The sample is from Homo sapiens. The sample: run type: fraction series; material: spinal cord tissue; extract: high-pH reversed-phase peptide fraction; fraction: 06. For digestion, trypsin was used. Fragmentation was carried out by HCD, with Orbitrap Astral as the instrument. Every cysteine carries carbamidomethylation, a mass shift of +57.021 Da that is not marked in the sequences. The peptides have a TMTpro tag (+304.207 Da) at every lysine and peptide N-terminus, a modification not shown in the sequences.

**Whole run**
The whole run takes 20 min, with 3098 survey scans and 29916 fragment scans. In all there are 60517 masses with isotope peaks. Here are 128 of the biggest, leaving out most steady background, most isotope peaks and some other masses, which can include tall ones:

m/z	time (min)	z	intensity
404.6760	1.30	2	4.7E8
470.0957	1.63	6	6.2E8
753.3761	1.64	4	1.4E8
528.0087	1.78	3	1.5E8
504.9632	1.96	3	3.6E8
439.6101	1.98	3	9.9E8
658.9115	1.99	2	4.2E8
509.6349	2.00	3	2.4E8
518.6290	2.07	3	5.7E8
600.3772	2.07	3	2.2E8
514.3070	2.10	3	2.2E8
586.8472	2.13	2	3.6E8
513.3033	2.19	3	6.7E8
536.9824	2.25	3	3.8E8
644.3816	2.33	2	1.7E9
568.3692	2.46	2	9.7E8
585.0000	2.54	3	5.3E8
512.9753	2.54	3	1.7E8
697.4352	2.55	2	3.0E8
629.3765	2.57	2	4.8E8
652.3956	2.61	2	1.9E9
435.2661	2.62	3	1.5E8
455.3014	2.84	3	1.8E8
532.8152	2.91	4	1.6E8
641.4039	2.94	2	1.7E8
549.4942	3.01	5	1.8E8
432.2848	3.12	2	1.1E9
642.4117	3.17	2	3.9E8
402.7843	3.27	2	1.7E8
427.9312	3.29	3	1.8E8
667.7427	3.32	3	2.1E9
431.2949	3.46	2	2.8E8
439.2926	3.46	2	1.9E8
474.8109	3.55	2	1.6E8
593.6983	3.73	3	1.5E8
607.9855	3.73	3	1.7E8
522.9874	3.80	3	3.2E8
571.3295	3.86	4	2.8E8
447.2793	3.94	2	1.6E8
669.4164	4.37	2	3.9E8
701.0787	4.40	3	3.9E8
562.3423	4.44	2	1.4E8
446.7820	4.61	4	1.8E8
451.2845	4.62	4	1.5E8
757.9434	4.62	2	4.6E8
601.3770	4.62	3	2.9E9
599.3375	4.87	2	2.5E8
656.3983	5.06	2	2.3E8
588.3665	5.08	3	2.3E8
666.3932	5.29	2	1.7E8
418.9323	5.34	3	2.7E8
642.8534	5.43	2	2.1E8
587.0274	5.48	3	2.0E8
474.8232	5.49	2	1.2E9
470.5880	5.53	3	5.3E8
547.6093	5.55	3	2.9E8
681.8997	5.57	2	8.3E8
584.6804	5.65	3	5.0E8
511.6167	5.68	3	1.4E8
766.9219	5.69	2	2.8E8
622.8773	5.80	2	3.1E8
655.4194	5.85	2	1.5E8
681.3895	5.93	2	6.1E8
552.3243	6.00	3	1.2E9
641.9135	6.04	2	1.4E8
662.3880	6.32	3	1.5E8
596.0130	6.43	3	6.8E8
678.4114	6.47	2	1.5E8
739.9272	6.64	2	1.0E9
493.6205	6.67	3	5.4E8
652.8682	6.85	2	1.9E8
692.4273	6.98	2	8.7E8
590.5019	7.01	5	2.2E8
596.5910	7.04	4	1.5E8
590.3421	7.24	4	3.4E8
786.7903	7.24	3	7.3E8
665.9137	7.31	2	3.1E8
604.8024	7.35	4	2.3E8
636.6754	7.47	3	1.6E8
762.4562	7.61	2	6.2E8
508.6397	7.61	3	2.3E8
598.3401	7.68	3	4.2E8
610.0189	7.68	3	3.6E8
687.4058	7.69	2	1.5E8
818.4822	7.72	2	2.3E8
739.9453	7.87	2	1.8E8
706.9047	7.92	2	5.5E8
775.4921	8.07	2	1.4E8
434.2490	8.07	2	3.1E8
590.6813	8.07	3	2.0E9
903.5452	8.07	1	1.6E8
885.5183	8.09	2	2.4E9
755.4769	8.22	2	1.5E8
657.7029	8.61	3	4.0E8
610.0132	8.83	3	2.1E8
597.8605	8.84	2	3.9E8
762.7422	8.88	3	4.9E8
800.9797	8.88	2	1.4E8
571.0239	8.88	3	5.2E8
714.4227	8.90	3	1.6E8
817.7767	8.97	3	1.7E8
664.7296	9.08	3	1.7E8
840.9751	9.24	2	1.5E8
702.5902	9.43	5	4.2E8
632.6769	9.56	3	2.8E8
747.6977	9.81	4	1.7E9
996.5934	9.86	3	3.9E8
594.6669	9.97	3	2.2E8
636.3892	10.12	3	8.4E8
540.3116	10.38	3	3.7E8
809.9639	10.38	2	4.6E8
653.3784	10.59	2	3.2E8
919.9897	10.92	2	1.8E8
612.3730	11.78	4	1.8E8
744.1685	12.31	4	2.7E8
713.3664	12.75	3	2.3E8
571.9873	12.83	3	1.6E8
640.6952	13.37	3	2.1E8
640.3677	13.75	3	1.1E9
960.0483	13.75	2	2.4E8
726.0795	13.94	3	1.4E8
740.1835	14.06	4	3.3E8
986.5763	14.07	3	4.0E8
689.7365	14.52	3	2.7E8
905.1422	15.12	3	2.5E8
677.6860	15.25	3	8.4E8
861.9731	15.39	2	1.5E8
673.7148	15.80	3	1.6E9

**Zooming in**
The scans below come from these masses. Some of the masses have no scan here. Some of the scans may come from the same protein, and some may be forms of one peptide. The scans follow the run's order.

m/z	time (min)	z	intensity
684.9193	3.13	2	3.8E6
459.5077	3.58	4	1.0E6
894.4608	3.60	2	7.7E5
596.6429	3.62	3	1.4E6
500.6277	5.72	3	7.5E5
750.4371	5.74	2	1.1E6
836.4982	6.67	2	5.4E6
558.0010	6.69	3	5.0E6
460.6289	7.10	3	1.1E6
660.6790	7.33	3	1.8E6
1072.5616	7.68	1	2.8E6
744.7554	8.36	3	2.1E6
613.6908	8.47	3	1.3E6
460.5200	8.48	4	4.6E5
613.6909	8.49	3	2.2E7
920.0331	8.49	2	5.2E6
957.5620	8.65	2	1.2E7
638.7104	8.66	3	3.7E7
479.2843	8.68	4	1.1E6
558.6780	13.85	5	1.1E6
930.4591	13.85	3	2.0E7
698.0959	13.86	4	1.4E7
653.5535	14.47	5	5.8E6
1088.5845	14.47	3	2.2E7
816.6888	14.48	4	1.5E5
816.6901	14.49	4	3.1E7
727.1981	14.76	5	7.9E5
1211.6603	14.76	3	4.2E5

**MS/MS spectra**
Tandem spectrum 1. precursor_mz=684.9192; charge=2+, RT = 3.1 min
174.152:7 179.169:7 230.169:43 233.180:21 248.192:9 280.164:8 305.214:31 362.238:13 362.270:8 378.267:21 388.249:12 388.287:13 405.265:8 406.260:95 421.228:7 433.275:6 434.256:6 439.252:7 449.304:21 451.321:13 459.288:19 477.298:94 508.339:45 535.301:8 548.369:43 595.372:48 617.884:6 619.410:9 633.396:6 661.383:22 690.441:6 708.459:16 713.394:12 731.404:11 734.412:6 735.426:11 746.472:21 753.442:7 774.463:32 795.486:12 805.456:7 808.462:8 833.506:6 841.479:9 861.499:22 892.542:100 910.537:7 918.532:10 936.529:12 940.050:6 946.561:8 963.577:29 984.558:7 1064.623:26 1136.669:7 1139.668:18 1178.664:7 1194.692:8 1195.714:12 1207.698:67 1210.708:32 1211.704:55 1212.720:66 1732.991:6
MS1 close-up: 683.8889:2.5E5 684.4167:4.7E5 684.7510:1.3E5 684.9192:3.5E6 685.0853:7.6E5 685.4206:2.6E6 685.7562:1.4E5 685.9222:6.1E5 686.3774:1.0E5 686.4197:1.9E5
Assignment: TAPSLSGK (99%)
Source protein: Catenin beta-1 (CTNNB1, P35222)
Labelled peaks: 305.214 = tag ion, 378.267 = a1, 406.260 = b1, 449.304 = a2, 451.321 = y1, 459.288 = b2-H2O, 477.298 = b2, 508.339 = y2, 595.372 = y3, 661.383 = b4, 690.441 = y4-H2O, 708.459 = y4, 746.472 = a5, 774.463 = b5, 795.486 = y5, 833.506 = a6, 861.499 = b6, 892.542 = y6, 918.532 = b7, 946.561 = y7-NH3, 963.577 = y7

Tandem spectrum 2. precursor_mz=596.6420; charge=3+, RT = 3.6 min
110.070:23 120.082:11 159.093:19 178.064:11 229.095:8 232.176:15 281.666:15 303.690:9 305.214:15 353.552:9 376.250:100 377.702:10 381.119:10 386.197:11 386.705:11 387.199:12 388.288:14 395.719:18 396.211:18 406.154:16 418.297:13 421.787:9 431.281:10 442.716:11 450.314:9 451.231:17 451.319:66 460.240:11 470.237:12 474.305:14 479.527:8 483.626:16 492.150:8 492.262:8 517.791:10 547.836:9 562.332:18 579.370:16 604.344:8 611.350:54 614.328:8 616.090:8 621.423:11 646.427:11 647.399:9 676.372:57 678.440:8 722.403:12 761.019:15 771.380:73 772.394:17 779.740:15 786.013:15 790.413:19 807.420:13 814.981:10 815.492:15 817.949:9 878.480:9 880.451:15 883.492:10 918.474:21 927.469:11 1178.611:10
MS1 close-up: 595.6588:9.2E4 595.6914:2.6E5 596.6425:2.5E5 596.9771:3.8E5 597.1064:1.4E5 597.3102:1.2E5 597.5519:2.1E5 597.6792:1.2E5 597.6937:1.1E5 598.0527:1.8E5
Assignment: AWNNQVCCK (99%)
Source protein: Host cell factor 1 (HCFC1, P51610)
Labelled peaks: 159.093 = Imm-W, 229.095 = int NN, 305.214 = tag ion, 376.250 = b1, 386.197 = y3++, 451.319 = y1, 562.332 = b2, 611.350 = y2, 676.372 = b3, 771.380 = y3, 790.413 = b4, 918.474 = b5

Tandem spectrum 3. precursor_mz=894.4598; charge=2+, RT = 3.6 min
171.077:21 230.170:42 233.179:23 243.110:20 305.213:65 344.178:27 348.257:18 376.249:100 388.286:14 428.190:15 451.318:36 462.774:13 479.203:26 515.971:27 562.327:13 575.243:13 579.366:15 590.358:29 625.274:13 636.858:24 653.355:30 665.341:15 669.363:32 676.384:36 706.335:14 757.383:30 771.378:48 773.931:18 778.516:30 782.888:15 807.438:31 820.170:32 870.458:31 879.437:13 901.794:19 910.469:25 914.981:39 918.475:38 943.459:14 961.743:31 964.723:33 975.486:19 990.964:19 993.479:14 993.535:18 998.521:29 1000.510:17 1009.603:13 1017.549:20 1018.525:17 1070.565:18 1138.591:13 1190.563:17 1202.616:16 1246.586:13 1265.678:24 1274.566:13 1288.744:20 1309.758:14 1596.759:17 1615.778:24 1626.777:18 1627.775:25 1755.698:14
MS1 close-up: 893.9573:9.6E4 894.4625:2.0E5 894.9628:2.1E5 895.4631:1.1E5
The same neutral mass as scan 2, at another charge and at about the same time. Shared peaks include that scan's b1, b2, b3, b5, y1 and y3.
Assignment: AWNNQVCCK (99%)
Source protein: Host cell factor 1 (HCFC1, P51610)
Labelled peaks: 305.213 = tag ion, 348.257 = a1, 376.249 = b1, 451.318 = y1, 562.327 = b2, 676.384 = b3, 771.378 = y3, 870.458 = y4, 918.475 = b5, 998.521 = y5, 1000.510 = b6-NH3, 1017.549 = b6

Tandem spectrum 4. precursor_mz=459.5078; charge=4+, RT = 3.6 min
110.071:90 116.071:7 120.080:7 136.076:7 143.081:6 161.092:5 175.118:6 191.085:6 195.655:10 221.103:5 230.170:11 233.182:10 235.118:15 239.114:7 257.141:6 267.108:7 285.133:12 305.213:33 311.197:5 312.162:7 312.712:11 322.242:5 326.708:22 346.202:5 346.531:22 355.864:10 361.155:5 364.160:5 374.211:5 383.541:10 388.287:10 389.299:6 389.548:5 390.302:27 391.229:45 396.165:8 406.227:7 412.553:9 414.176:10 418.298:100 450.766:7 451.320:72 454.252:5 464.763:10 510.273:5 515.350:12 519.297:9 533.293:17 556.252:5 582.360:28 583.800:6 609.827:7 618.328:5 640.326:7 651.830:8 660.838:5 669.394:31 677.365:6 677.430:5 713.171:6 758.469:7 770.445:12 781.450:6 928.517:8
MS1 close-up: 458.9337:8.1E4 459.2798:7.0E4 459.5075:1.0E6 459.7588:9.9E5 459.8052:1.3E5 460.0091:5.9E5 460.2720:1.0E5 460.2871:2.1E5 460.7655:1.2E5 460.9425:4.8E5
Assignment: IPHEFHTSMK (99%)
Source protein: Synemin (SYNM, O15061)
Labelled peaks: 110.071 = Imm-H, 120.080 = Imm-F, 221.103 = int HT-H2O, 235.118 = int PH, 239.114 = int HT, 257.141 = int FH-CO, 267.108 = int HE, 285.133 = int FH, 305.213 = tag ion, 326.708 = b3++, 355.864 = b6+++, 364.160 = int PHE, 389.548 = b7+++, 390.302 = a1, 391.229 = b4++, 396.165 = int HEF-H2O, 414.176 = int HEF, 418.298 = b1, 451.320 = y1, 454.252 = y5++, 464.763 = b5++, 515.350 = b2, 533.293 = b6++, 582.360 = y2, 583.800 = y7-NH3++, 618.328 = b8-H2O++, 651.830 = y8-H2O++, 660.838 = y8++, 669.394 = y3, 770.445 = y4, 781.450 = b4, 928.517 = b5

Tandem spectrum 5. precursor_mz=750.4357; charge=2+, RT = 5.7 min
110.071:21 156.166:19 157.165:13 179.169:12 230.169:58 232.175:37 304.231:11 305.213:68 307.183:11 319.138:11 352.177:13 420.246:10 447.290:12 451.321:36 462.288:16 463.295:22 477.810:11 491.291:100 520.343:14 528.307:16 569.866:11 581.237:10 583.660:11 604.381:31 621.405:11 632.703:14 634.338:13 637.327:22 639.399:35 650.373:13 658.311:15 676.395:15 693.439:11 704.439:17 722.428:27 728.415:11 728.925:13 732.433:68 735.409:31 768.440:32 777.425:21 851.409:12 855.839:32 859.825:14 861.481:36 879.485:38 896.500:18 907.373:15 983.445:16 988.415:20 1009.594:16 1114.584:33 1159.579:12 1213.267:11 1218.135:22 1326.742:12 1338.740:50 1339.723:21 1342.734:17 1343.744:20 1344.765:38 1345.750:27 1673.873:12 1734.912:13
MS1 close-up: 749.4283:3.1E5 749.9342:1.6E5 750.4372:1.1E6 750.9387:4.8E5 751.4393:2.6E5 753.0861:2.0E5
Assignment: WLQETSK (98%)
Source protein: Host cell factor 1 (HCFC1, P51610)
Labelled peaks: 305.213 = tag ion, 451.321 = y1, 463.295 = a1, 491.291 = b1, 520.343 = y2-H2O, 604.381 = b2, 639.399 = y3, 704.439 = a3, 732.433 = b3, 768.440 = y4, 861.481 = b4, 879.485 = y5-NH3, 896.500 = y5, 1009.594 = y6

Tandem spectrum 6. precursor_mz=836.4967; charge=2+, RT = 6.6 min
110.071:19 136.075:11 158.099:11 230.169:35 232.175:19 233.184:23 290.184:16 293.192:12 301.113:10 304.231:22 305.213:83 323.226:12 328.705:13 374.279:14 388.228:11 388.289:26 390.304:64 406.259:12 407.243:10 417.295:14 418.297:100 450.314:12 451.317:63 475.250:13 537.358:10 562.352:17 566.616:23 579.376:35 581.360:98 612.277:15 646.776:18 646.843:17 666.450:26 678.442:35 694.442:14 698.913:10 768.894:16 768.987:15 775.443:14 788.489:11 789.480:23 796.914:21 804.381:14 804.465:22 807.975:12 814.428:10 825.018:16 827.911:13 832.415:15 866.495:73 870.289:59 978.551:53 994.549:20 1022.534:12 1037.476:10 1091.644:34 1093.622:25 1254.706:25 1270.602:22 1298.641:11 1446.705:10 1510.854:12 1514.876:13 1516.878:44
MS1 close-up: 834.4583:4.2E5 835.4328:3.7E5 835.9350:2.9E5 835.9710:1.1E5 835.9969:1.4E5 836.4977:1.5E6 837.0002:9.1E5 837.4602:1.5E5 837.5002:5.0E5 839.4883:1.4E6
Assignment: IYIGDQVQK (99%)
Source protein: Exportin-7 (XPO7, Q9UIA9)
Labelled peaks: 136.075 = Imm-Y, 301.113 = int GDQ, 305.213 = tag ion, 390.304 = a1, 418.297 = b1, 451.317 = y1, 562.352 = y2-NH3, 579.376 = y2, 581.360 = b2, 666.450 = a3, 678.442 = y3, 694.442 = b3, 788.489 = y4-H2O, 789.480 = y4-NH3, 866.495 = b5, 978.551 = y6, 994.549 = b6, 1091.644 = y7, 1093.622 = b7, 1254.706 = y8

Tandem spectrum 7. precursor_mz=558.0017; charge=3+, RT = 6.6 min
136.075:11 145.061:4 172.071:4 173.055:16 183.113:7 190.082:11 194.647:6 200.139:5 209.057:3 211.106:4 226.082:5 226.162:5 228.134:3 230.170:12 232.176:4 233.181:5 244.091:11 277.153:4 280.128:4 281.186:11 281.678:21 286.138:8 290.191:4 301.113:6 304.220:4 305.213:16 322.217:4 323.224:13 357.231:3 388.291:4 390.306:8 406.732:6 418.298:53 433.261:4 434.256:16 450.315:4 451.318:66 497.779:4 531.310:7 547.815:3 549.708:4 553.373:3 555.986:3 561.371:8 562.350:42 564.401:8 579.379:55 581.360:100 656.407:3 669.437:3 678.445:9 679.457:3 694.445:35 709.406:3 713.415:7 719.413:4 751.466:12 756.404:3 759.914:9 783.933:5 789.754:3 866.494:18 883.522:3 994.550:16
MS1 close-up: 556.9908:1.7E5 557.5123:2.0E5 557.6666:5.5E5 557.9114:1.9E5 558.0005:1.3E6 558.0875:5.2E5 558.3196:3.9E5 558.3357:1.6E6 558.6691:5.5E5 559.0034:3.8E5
The same neutral mass as scan 6, in a different charge state and at about the same time. The peaks in common include that scan's b1, b2, b3, b5, b6, y1, y2 and y3.
Assignment: IYIGDQVQK (99%)
Source protein: Exportin-7 (XPO7, Q9UIA9)
Labelled peaks: 136.075 = Imm-Y, 145.061 = int GD-CO, 173.055 = int GD, 200.139 = int QV-CO, 226.162 = y1++, 228.134 = int QV, 244.091 = int DQ, 277.153 = int YI, 281.678 = y2-NH3++, 286.138 = int IGD, 290.191 = y2++, 301.113 = int GDQ, 305.213 = tag ion, 390.306 = a1, 418.298 = b1, 451.318 = y1, 562.350 = y2-NH3, 579.379 = y2, 581.360 = b2, 678.445 = y3, 694.445 = b3, 751.466 = b4, 866.494 = b5, 994.550 = b6

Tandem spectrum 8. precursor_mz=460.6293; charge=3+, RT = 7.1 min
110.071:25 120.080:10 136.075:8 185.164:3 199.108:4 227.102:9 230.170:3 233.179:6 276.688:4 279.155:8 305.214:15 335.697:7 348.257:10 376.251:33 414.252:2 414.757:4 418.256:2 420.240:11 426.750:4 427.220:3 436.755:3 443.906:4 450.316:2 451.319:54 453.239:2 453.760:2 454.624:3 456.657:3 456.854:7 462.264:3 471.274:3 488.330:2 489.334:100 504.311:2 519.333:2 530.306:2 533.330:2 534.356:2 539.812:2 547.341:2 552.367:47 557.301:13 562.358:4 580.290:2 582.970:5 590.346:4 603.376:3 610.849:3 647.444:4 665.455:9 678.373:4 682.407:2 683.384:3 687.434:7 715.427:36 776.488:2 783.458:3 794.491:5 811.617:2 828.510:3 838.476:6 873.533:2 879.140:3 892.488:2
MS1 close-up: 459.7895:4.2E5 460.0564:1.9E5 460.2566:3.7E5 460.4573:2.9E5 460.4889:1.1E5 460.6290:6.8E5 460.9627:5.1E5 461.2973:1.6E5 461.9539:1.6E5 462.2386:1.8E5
Assignment: AIPELTK (75%); or ALPELTK (20%)
The I/L forms fit the peaks equally well.
Source protein: Catenin beta-1 (CTNNB1, P35222) (or a close relative)
Labelled peaks (best match): 199.108 = int PE-CO, 227.102 = int PE, 276.688 = y2++, 305.214 = tag ion, 348.257 = a1, 376.251 = b1, 451.319 = y1, 454.624 = prec-H2O+++, 489.334 = b2, 534.356 = y2-H2O, 552.367 = y2, 647.444 = y3-H2O, 665.455 = y3, 687.434 = a4, 715.427 = b4, 776.488 = y4-H2O, 794.491 = y4, 828.510 = b5, 873.533 = y5-H2O

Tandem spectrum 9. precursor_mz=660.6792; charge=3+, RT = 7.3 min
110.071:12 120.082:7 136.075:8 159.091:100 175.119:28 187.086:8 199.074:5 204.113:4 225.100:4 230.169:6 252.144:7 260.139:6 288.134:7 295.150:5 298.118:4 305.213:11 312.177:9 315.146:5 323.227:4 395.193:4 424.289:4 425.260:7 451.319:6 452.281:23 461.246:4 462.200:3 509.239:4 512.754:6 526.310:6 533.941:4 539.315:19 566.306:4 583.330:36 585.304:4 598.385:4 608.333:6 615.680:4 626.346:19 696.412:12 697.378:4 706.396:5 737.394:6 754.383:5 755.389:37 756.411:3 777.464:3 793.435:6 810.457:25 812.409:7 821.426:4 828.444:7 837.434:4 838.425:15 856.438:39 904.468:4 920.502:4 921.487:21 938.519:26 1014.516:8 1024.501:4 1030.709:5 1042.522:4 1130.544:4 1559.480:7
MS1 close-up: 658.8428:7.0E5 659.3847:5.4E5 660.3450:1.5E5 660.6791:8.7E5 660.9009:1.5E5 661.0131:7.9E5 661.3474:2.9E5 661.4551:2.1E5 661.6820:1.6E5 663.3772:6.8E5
Assignment: FSSETWQNLGTLHR (99%)
Source protein: Putative protein-lysine deacylase ABHD14B (ABHD14B, Q96IU4)
Labelled peaks: 110.071 = Imm-H, 120.082 = Imm-F, 159.091 = Imm-W, 175.119 = y1, 260.139 = int TW-CO, 288.134 = int TW, 295.150 = y2-NH3, 305.213 = tag ion, 312.177 = y2, 315.146 = int WQ, 424.289 = a1, 425.260 = y3, 452.281 = b1, 461.246 = y8-NH3++, 526.310 = y4, 539.315 = b2, 566.306 = y5-NH3, 583.330 = y5, 608.333 = b3-H2O, 626.346 = b3, 696.412 = y6, 755.389 = b4, 793.435 = y7-NH3, 810.457 = y7, 828.444 = a5, 838.425 = b5-H2O, 856.438 = b5, 920.502 = y8-H2O, 921.487 = y8-NH3, 938.519 = y8, 1014.516 = a6, 1024.501 = b6-H2O, 1042.522 = b6

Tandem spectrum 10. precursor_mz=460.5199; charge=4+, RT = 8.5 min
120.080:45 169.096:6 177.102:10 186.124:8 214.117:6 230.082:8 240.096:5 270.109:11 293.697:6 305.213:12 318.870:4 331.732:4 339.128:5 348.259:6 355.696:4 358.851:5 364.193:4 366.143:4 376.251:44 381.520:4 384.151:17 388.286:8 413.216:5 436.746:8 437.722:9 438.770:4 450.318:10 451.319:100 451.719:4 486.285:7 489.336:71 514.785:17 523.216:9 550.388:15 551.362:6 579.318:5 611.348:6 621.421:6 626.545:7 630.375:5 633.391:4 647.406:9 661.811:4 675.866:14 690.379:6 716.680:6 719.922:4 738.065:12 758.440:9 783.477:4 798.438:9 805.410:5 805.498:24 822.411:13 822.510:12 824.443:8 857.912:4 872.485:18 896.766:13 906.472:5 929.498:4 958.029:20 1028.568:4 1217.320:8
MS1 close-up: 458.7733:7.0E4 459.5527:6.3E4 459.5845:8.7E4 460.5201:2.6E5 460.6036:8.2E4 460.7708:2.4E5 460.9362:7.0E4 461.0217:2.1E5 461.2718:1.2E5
Assignment: ALPGDNVGFNVK (99%)
Source protein: Elongation factor 1-alpha 1 (EEF1A1, P68104) (or a close relative)
Labelled peaks: 120.080 = Imm-F, 186.124 = int NV-CO, 214.117 = int NV, 270.109 = int PGD, 305.213 = tag ion, 348.259 = a1, 376.251 = b1, 384.151 = int PGDN, 451.319 = y1, 489.336 = b2, 550.388 = y2, 647.406 = y3-NH3, 675.866 = y10++, 758.440 = b5, 872.485 = b6, 1028.568 = b8

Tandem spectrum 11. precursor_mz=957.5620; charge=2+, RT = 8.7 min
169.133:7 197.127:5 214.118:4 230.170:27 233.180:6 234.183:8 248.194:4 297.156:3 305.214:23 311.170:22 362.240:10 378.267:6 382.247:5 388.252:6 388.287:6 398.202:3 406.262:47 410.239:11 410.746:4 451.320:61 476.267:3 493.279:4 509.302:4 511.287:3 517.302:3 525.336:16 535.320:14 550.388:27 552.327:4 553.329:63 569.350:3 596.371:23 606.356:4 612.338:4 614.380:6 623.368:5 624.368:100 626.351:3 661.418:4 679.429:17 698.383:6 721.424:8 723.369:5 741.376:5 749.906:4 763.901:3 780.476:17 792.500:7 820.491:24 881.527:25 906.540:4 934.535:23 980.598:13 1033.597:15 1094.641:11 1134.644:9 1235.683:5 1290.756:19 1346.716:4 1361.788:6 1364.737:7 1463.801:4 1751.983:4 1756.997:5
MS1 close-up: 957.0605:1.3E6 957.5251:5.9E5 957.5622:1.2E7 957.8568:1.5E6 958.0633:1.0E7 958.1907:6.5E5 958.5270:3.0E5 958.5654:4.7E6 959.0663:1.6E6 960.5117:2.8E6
Assignment: TFAPVNVTTEVK (99%)
Source protein: Elongation factor 1-alpha 1 (EEF1A1, P68104) (or a close relative)
Labelled peaks: 169.133 = int PV-CO, 197.127 = int PV, 214.118 = int VN, 305.214 = tag ion, 311.170 = int PVN, 378.267 = a1, 406.262 = b1, 410.239 = int PVNV, 451.320 = y1, 511.287 = int PVNVT, 525.336 = a2, 535.320 = b2-H2O, 550.388 = y2, 553.329 = b2, 596.371 = a3, 606.356 = b3-H2O, 612.338 = int PVNVTT, 624.368 = b3, 661.418 = y3-H2O, 679.429 = y3, 721.424 = b4, 780.476 = y4, 820.491 = b5, 881.527 = y5, 906.540 = a6, 934.535 = b6, 980.598 = y6, 1033.597 = b7, 1094.641 = y7, 1134.644 = b8, 1235.683 = b9, 1290.756 = y9, 1346.716 = b10-H2O, 1361.788 = y10, 1364.737 = b10, 1463.801 = b11

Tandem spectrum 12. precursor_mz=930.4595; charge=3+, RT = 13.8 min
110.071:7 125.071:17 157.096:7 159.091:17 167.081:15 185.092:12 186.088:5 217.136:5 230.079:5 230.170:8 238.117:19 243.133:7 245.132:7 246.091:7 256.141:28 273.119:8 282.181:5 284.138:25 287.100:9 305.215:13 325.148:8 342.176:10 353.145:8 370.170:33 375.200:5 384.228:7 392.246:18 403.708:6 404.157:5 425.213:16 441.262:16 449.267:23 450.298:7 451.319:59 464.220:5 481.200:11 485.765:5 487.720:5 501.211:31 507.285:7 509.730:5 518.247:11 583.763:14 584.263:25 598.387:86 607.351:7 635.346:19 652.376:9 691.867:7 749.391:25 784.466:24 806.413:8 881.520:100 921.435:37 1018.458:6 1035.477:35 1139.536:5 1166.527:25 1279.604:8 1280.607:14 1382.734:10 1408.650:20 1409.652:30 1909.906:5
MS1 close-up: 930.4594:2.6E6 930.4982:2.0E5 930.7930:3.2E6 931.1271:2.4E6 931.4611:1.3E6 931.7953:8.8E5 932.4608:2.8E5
Assignment: SGWNGDNMLEPSANMPWFK (99%)
Source protein: Elongation factor 1-alpha 1 (EEF1A1, P68104) (or a close relative)
Labelled peaks: 157.096 = int PS-CO, 159.091 = Imm-W, 167.081 = int PS-H2O, 185.092 = int PS, 186.088 = int AN, 217.136 = int ML-CO, 230.079 = int DN, 243.133 = int LE, 245.132 = int ML, 246.091 = int NM, 273.119 = int SAN, 284.138 = int PW, 287.100 = int NGD, 305.215 = tag ion, 370.170 = int PSAN, 384.228 = y3-NH3++, 392.246 = b1, 404.157 = int SANM, 441.262 = y4++, 449.267 = b2, 451.319 = y1, 501.211 = int PSANM, 598.387 = y2, 607.351 = a3, 635.346 = b3, 749.391 = b4, 784.466 = y3, 806.413 = b5, 881.520 = y4, 921.435 = b6, 1018.458 = b7-NH3, 1035.477 = b7, 1166.527 = b8, 1279.604 = b9, 1408.650 = b10, 1409.652 = b10 M+1

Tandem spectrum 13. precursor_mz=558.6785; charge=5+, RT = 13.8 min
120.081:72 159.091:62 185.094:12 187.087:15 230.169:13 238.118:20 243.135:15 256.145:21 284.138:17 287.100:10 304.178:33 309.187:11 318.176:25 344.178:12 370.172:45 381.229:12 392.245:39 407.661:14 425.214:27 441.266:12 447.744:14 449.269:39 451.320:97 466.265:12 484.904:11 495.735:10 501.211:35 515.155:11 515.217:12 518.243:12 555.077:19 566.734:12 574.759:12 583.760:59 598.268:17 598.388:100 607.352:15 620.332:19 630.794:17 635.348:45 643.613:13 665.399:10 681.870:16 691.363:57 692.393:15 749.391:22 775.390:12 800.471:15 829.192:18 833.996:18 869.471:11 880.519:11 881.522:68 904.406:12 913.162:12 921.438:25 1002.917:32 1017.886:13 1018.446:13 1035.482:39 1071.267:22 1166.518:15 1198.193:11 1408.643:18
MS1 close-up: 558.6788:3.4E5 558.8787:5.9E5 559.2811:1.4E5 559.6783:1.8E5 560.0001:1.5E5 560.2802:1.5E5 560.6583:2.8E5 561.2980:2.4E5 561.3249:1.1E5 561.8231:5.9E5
Same neutral mass as scan 12, at another charge and at about the same time. Shared peaks include scan 12's b6, b7, b8, b10, y1, y2, y4 and y4++.
Assignment: SGWNGDNMLEPSANMPWFK (99%)
Source protein: Elongation factor 1-alpha 1 (EEF1A1, P68104) (or a close relative)
Labelled peaks: 120.081 = Imm-F, 159.091 = Imm-W, 243.135 = int LE, 256.145 = int PW-CO, 284.138 = int PW, 287.100 = int NGD, 370.172 = int PSAN, 392.245 = b1, 441.266 = y4++, 449.269 = b2, 451.320 = y1, 501.211 = int PSANM, 555.077 = prec-H2O^5, 598.268 = int PSANMP, 598.388 = y2, 607.352 = a3, 635.348 = b3, 691.363 = y9++, 749.391 = b4, 881.522 = y4, 904.406 = b6-NH3, 921.438 = b6, 1018.446 = b7-NH3, 1035.482 = b7, 1166.518 = b8, 1408.643 = b10

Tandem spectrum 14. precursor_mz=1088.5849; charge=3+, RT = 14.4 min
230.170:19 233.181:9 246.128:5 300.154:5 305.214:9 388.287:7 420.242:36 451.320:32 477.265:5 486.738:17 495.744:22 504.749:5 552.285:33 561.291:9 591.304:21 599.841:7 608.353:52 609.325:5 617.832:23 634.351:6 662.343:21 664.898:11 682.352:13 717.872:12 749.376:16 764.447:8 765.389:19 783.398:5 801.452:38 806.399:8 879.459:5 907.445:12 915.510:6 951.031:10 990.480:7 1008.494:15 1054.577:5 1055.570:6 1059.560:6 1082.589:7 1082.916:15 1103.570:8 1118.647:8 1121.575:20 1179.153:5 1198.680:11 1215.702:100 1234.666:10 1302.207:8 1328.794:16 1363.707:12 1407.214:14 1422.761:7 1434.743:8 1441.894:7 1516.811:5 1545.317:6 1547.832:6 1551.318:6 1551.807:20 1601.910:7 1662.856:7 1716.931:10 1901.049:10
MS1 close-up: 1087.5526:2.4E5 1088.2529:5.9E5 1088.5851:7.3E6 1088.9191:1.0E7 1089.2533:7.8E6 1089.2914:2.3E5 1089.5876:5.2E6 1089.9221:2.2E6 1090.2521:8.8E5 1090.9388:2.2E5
Assignment: DGNASGTTLLEALDCILPPTRPTDK (99%)
Source protein: Elongation factor 1-alpha 1 (EEF1A1, P68104) (or a close relative)
Labelled peaks: 300.154 = int ALD, 305.214 = tag ion, 420.242 = b1, 451.320 = y1, 477.265 = b2, 591.304 = b3, 599.841 = y8-NH3++, 608.353 = y8++, 634.351 = a4, 662.343 = b4, 664.898 = y9++, 749.376 = b5, 764.447 = y4, 801.452 = y11++, 806.399 = b6, 907.445 = b7, 915.510 = y13++, 951.031 = y14++, 990.480 = b8-H2O, 1008.494 = b8, 1082.589 = prec-H2O+++, 1082.916 = prec-NH3+++, 1103.570 = b9-H2O, 1118.647 = y7, 1121.575 = b9, 1179.153 = y18++, 1198.680 = y8-NH3, 1215.702 = y8, 1234.666 = b10, 1328.794 = y9, 1363.707 = b11, 1407.214 = b24++, 1422.761 = y24++, 1434.743 = b12, 1547.832 = b13, 1601.910 = y11, 1662.856 = b14, 1716.931 = y12, 1901.049 = y14

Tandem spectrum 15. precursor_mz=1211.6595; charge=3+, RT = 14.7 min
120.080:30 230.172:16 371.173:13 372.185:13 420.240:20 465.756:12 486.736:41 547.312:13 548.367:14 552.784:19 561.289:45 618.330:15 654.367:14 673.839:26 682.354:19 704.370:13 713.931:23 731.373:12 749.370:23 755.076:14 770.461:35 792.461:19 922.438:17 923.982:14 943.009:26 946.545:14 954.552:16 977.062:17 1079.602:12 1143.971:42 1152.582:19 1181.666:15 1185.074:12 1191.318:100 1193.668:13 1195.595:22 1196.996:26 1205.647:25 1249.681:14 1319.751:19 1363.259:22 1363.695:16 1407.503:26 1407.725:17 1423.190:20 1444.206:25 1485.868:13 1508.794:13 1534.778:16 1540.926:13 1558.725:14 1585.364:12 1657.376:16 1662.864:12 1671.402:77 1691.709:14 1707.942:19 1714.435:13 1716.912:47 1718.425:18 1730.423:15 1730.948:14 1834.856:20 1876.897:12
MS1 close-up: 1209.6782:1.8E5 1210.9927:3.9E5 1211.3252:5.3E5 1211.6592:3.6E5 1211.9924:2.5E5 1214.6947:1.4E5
Assignment: DGNASGTTLLEALDCILPPTRPTDKPLR at M+3 (55%); or another sequence or form (45%)
Source protein: Elongation factor 1-alpha 1 (EEF1A1, P68104) (or a close relative), if the peptide is right
Labelled peaks: 420.240 = b1, 731.373 = b5-H2O, 749.370 = b5, 1363.695 = b11, 1662.864 = b14

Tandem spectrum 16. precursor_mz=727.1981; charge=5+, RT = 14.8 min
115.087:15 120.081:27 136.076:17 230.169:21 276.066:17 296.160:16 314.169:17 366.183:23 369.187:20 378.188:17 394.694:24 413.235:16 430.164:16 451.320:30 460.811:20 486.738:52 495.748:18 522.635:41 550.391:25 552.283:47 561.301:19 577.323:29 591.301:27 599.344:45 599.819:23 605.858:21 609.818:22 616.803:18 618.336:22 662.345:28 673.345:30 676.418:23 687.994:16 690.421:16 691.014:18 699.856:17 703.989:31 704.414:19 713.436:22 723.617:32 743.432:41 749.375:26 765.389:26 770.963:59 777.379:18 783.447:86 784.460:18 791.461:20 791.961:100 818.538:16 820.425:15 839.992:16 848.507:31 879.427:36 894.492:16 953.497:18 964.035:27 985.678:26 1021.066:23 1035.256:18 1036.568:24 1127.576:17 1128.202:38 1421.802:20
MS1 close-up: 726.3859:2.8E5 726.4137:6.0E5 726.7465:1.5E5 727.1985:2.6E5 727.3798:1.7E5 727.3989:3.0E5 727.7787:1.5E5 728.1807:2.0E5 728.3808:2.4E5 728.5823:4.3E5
Assignment: DGNASGTTLLEALDCILPPTRPTDKPLR at M+2 (40%); or another sequence or form (60%)
Source protein: Elongation factor 1-alpha 1 (EEF1A1, P68104) (or a close relative), if the peptide is right
Labelled peaks: 591.301 = b3, 662.345 = b4, 749.375 = b5, 791.461 = y11++, 791.961 = y11++ M+1

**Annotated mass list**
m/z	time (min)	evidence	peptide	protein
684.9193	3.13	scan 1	TAPSLSGK	CTNNB1
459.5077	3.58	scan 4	IPHEFHTSMK	SYNM
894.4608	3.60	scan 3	AWNNQVCCK	HCFC1
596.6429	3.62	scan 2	AWNNQVCCK	HCFC1
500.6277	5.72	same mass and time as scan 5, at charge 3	WLQETSK	HCFC1
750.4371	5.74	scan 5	WLQETSK	HCFC1
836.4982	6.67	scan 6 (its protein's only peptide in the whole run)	IYIGDQVQK	XPO7 (rests on one peptide)
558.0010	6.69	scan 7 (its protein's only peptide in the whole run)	IYIGDQVQK	XPO7 (rests on one peptide)
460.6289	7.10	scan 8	AIPELTK (I or L uncertain)	CTNNB1 (or a close relative)
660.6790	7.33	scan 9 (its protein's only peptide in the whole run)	FSSETWQNLGTLHR	ABHD14B (rests on one peptide)
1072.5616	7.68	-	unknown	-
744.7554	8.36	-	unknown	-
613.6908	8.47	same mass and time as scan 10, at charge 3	ALPGDNVGFNVK	EEF1A1 (or a close relative)
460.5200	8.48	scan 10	ALPGDNVGFNVK	EEF1A1 (or a close relative)
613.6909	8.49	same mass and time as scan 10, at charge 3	ALPGDNVGFNVK	EEF1A1 (or a close relative)
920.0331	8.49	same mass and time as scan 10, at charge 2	ALPGDNVGFNVK	EEF1A1 (or a close relative)
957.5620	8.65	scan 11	TFAPVNVTTEVK	EEF1A1 (or a close relative)
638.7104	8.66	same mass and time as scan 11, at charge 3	TFAPVNVTTEVK	EEF1A1 (or a close relative)
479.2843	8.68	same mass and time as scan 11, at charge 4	TFAPVNVTTEVK	EEF1A1 (or a close relative)
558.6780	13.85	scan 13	SGWNGDNMLEPSANMPWFK	EEF1A1 (or a close relative)
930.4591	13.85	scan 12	SGWNGDNMLEPSANMPWFK	EEF1A1 (or a close relative)
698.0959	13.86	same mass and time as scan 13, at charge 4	SGWNGDNMLEPSANMPWFK	EEF1A1 (or a close relative)
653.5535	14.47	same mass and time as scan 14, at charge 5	DGNASGTTLLEALDCILPPTRPTDK	EEF1A1 (or a close relative)
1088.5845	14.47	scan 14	DGNASGTTLLEALDCILPPTRPTDK	EEF1A1 (or a close relative)
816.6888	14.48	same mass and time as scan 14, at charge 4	DGNASGTTLLEALDCILPPTRPTDK	EEF1A1 (or a close relative)
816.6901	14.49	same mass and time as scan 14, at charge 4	DGNASGTTLLEALDCILPPTRPTDK	EEF1A1 (or a close relative)
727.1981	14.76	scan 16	DGNASGTTLLEALDCILPPTRPTDKPLR at M+2 (only a guess)	EEF1A1 (or a close relative), if the peptide is right
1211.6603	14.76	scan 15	DGNASGTTLLEALDCILPPTRPTDKPLR at M+3 (uncertain)	EEF1A1 (or a close relative), if the peptide is right

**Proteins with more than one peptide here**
- Scans 1 and 8: 2 peptides of Catenin beta-1 (CTNNB1, P35222). These scans cover residues 42-49 and 152-158 of its 781 residues. 1 of the peptides could also come from a close relative.
- Scans 2, 3 and 5: 2 peptides of Host cell factor 1 (HCFC1, P51610). These scans cover residues 346-354 and 1999-2005 of its 2035 residues.
- Scans 10, 11, 12, 13 and 14: 4 peptides of Elongation factor 1-alpha 1 (EEF1A1, P68104). These scans cover residues 194-212, 220-244, 279-290 and 302-313 of its 462 residues. Each could also come from a close relative. Scans 15 and 16 may belong here too.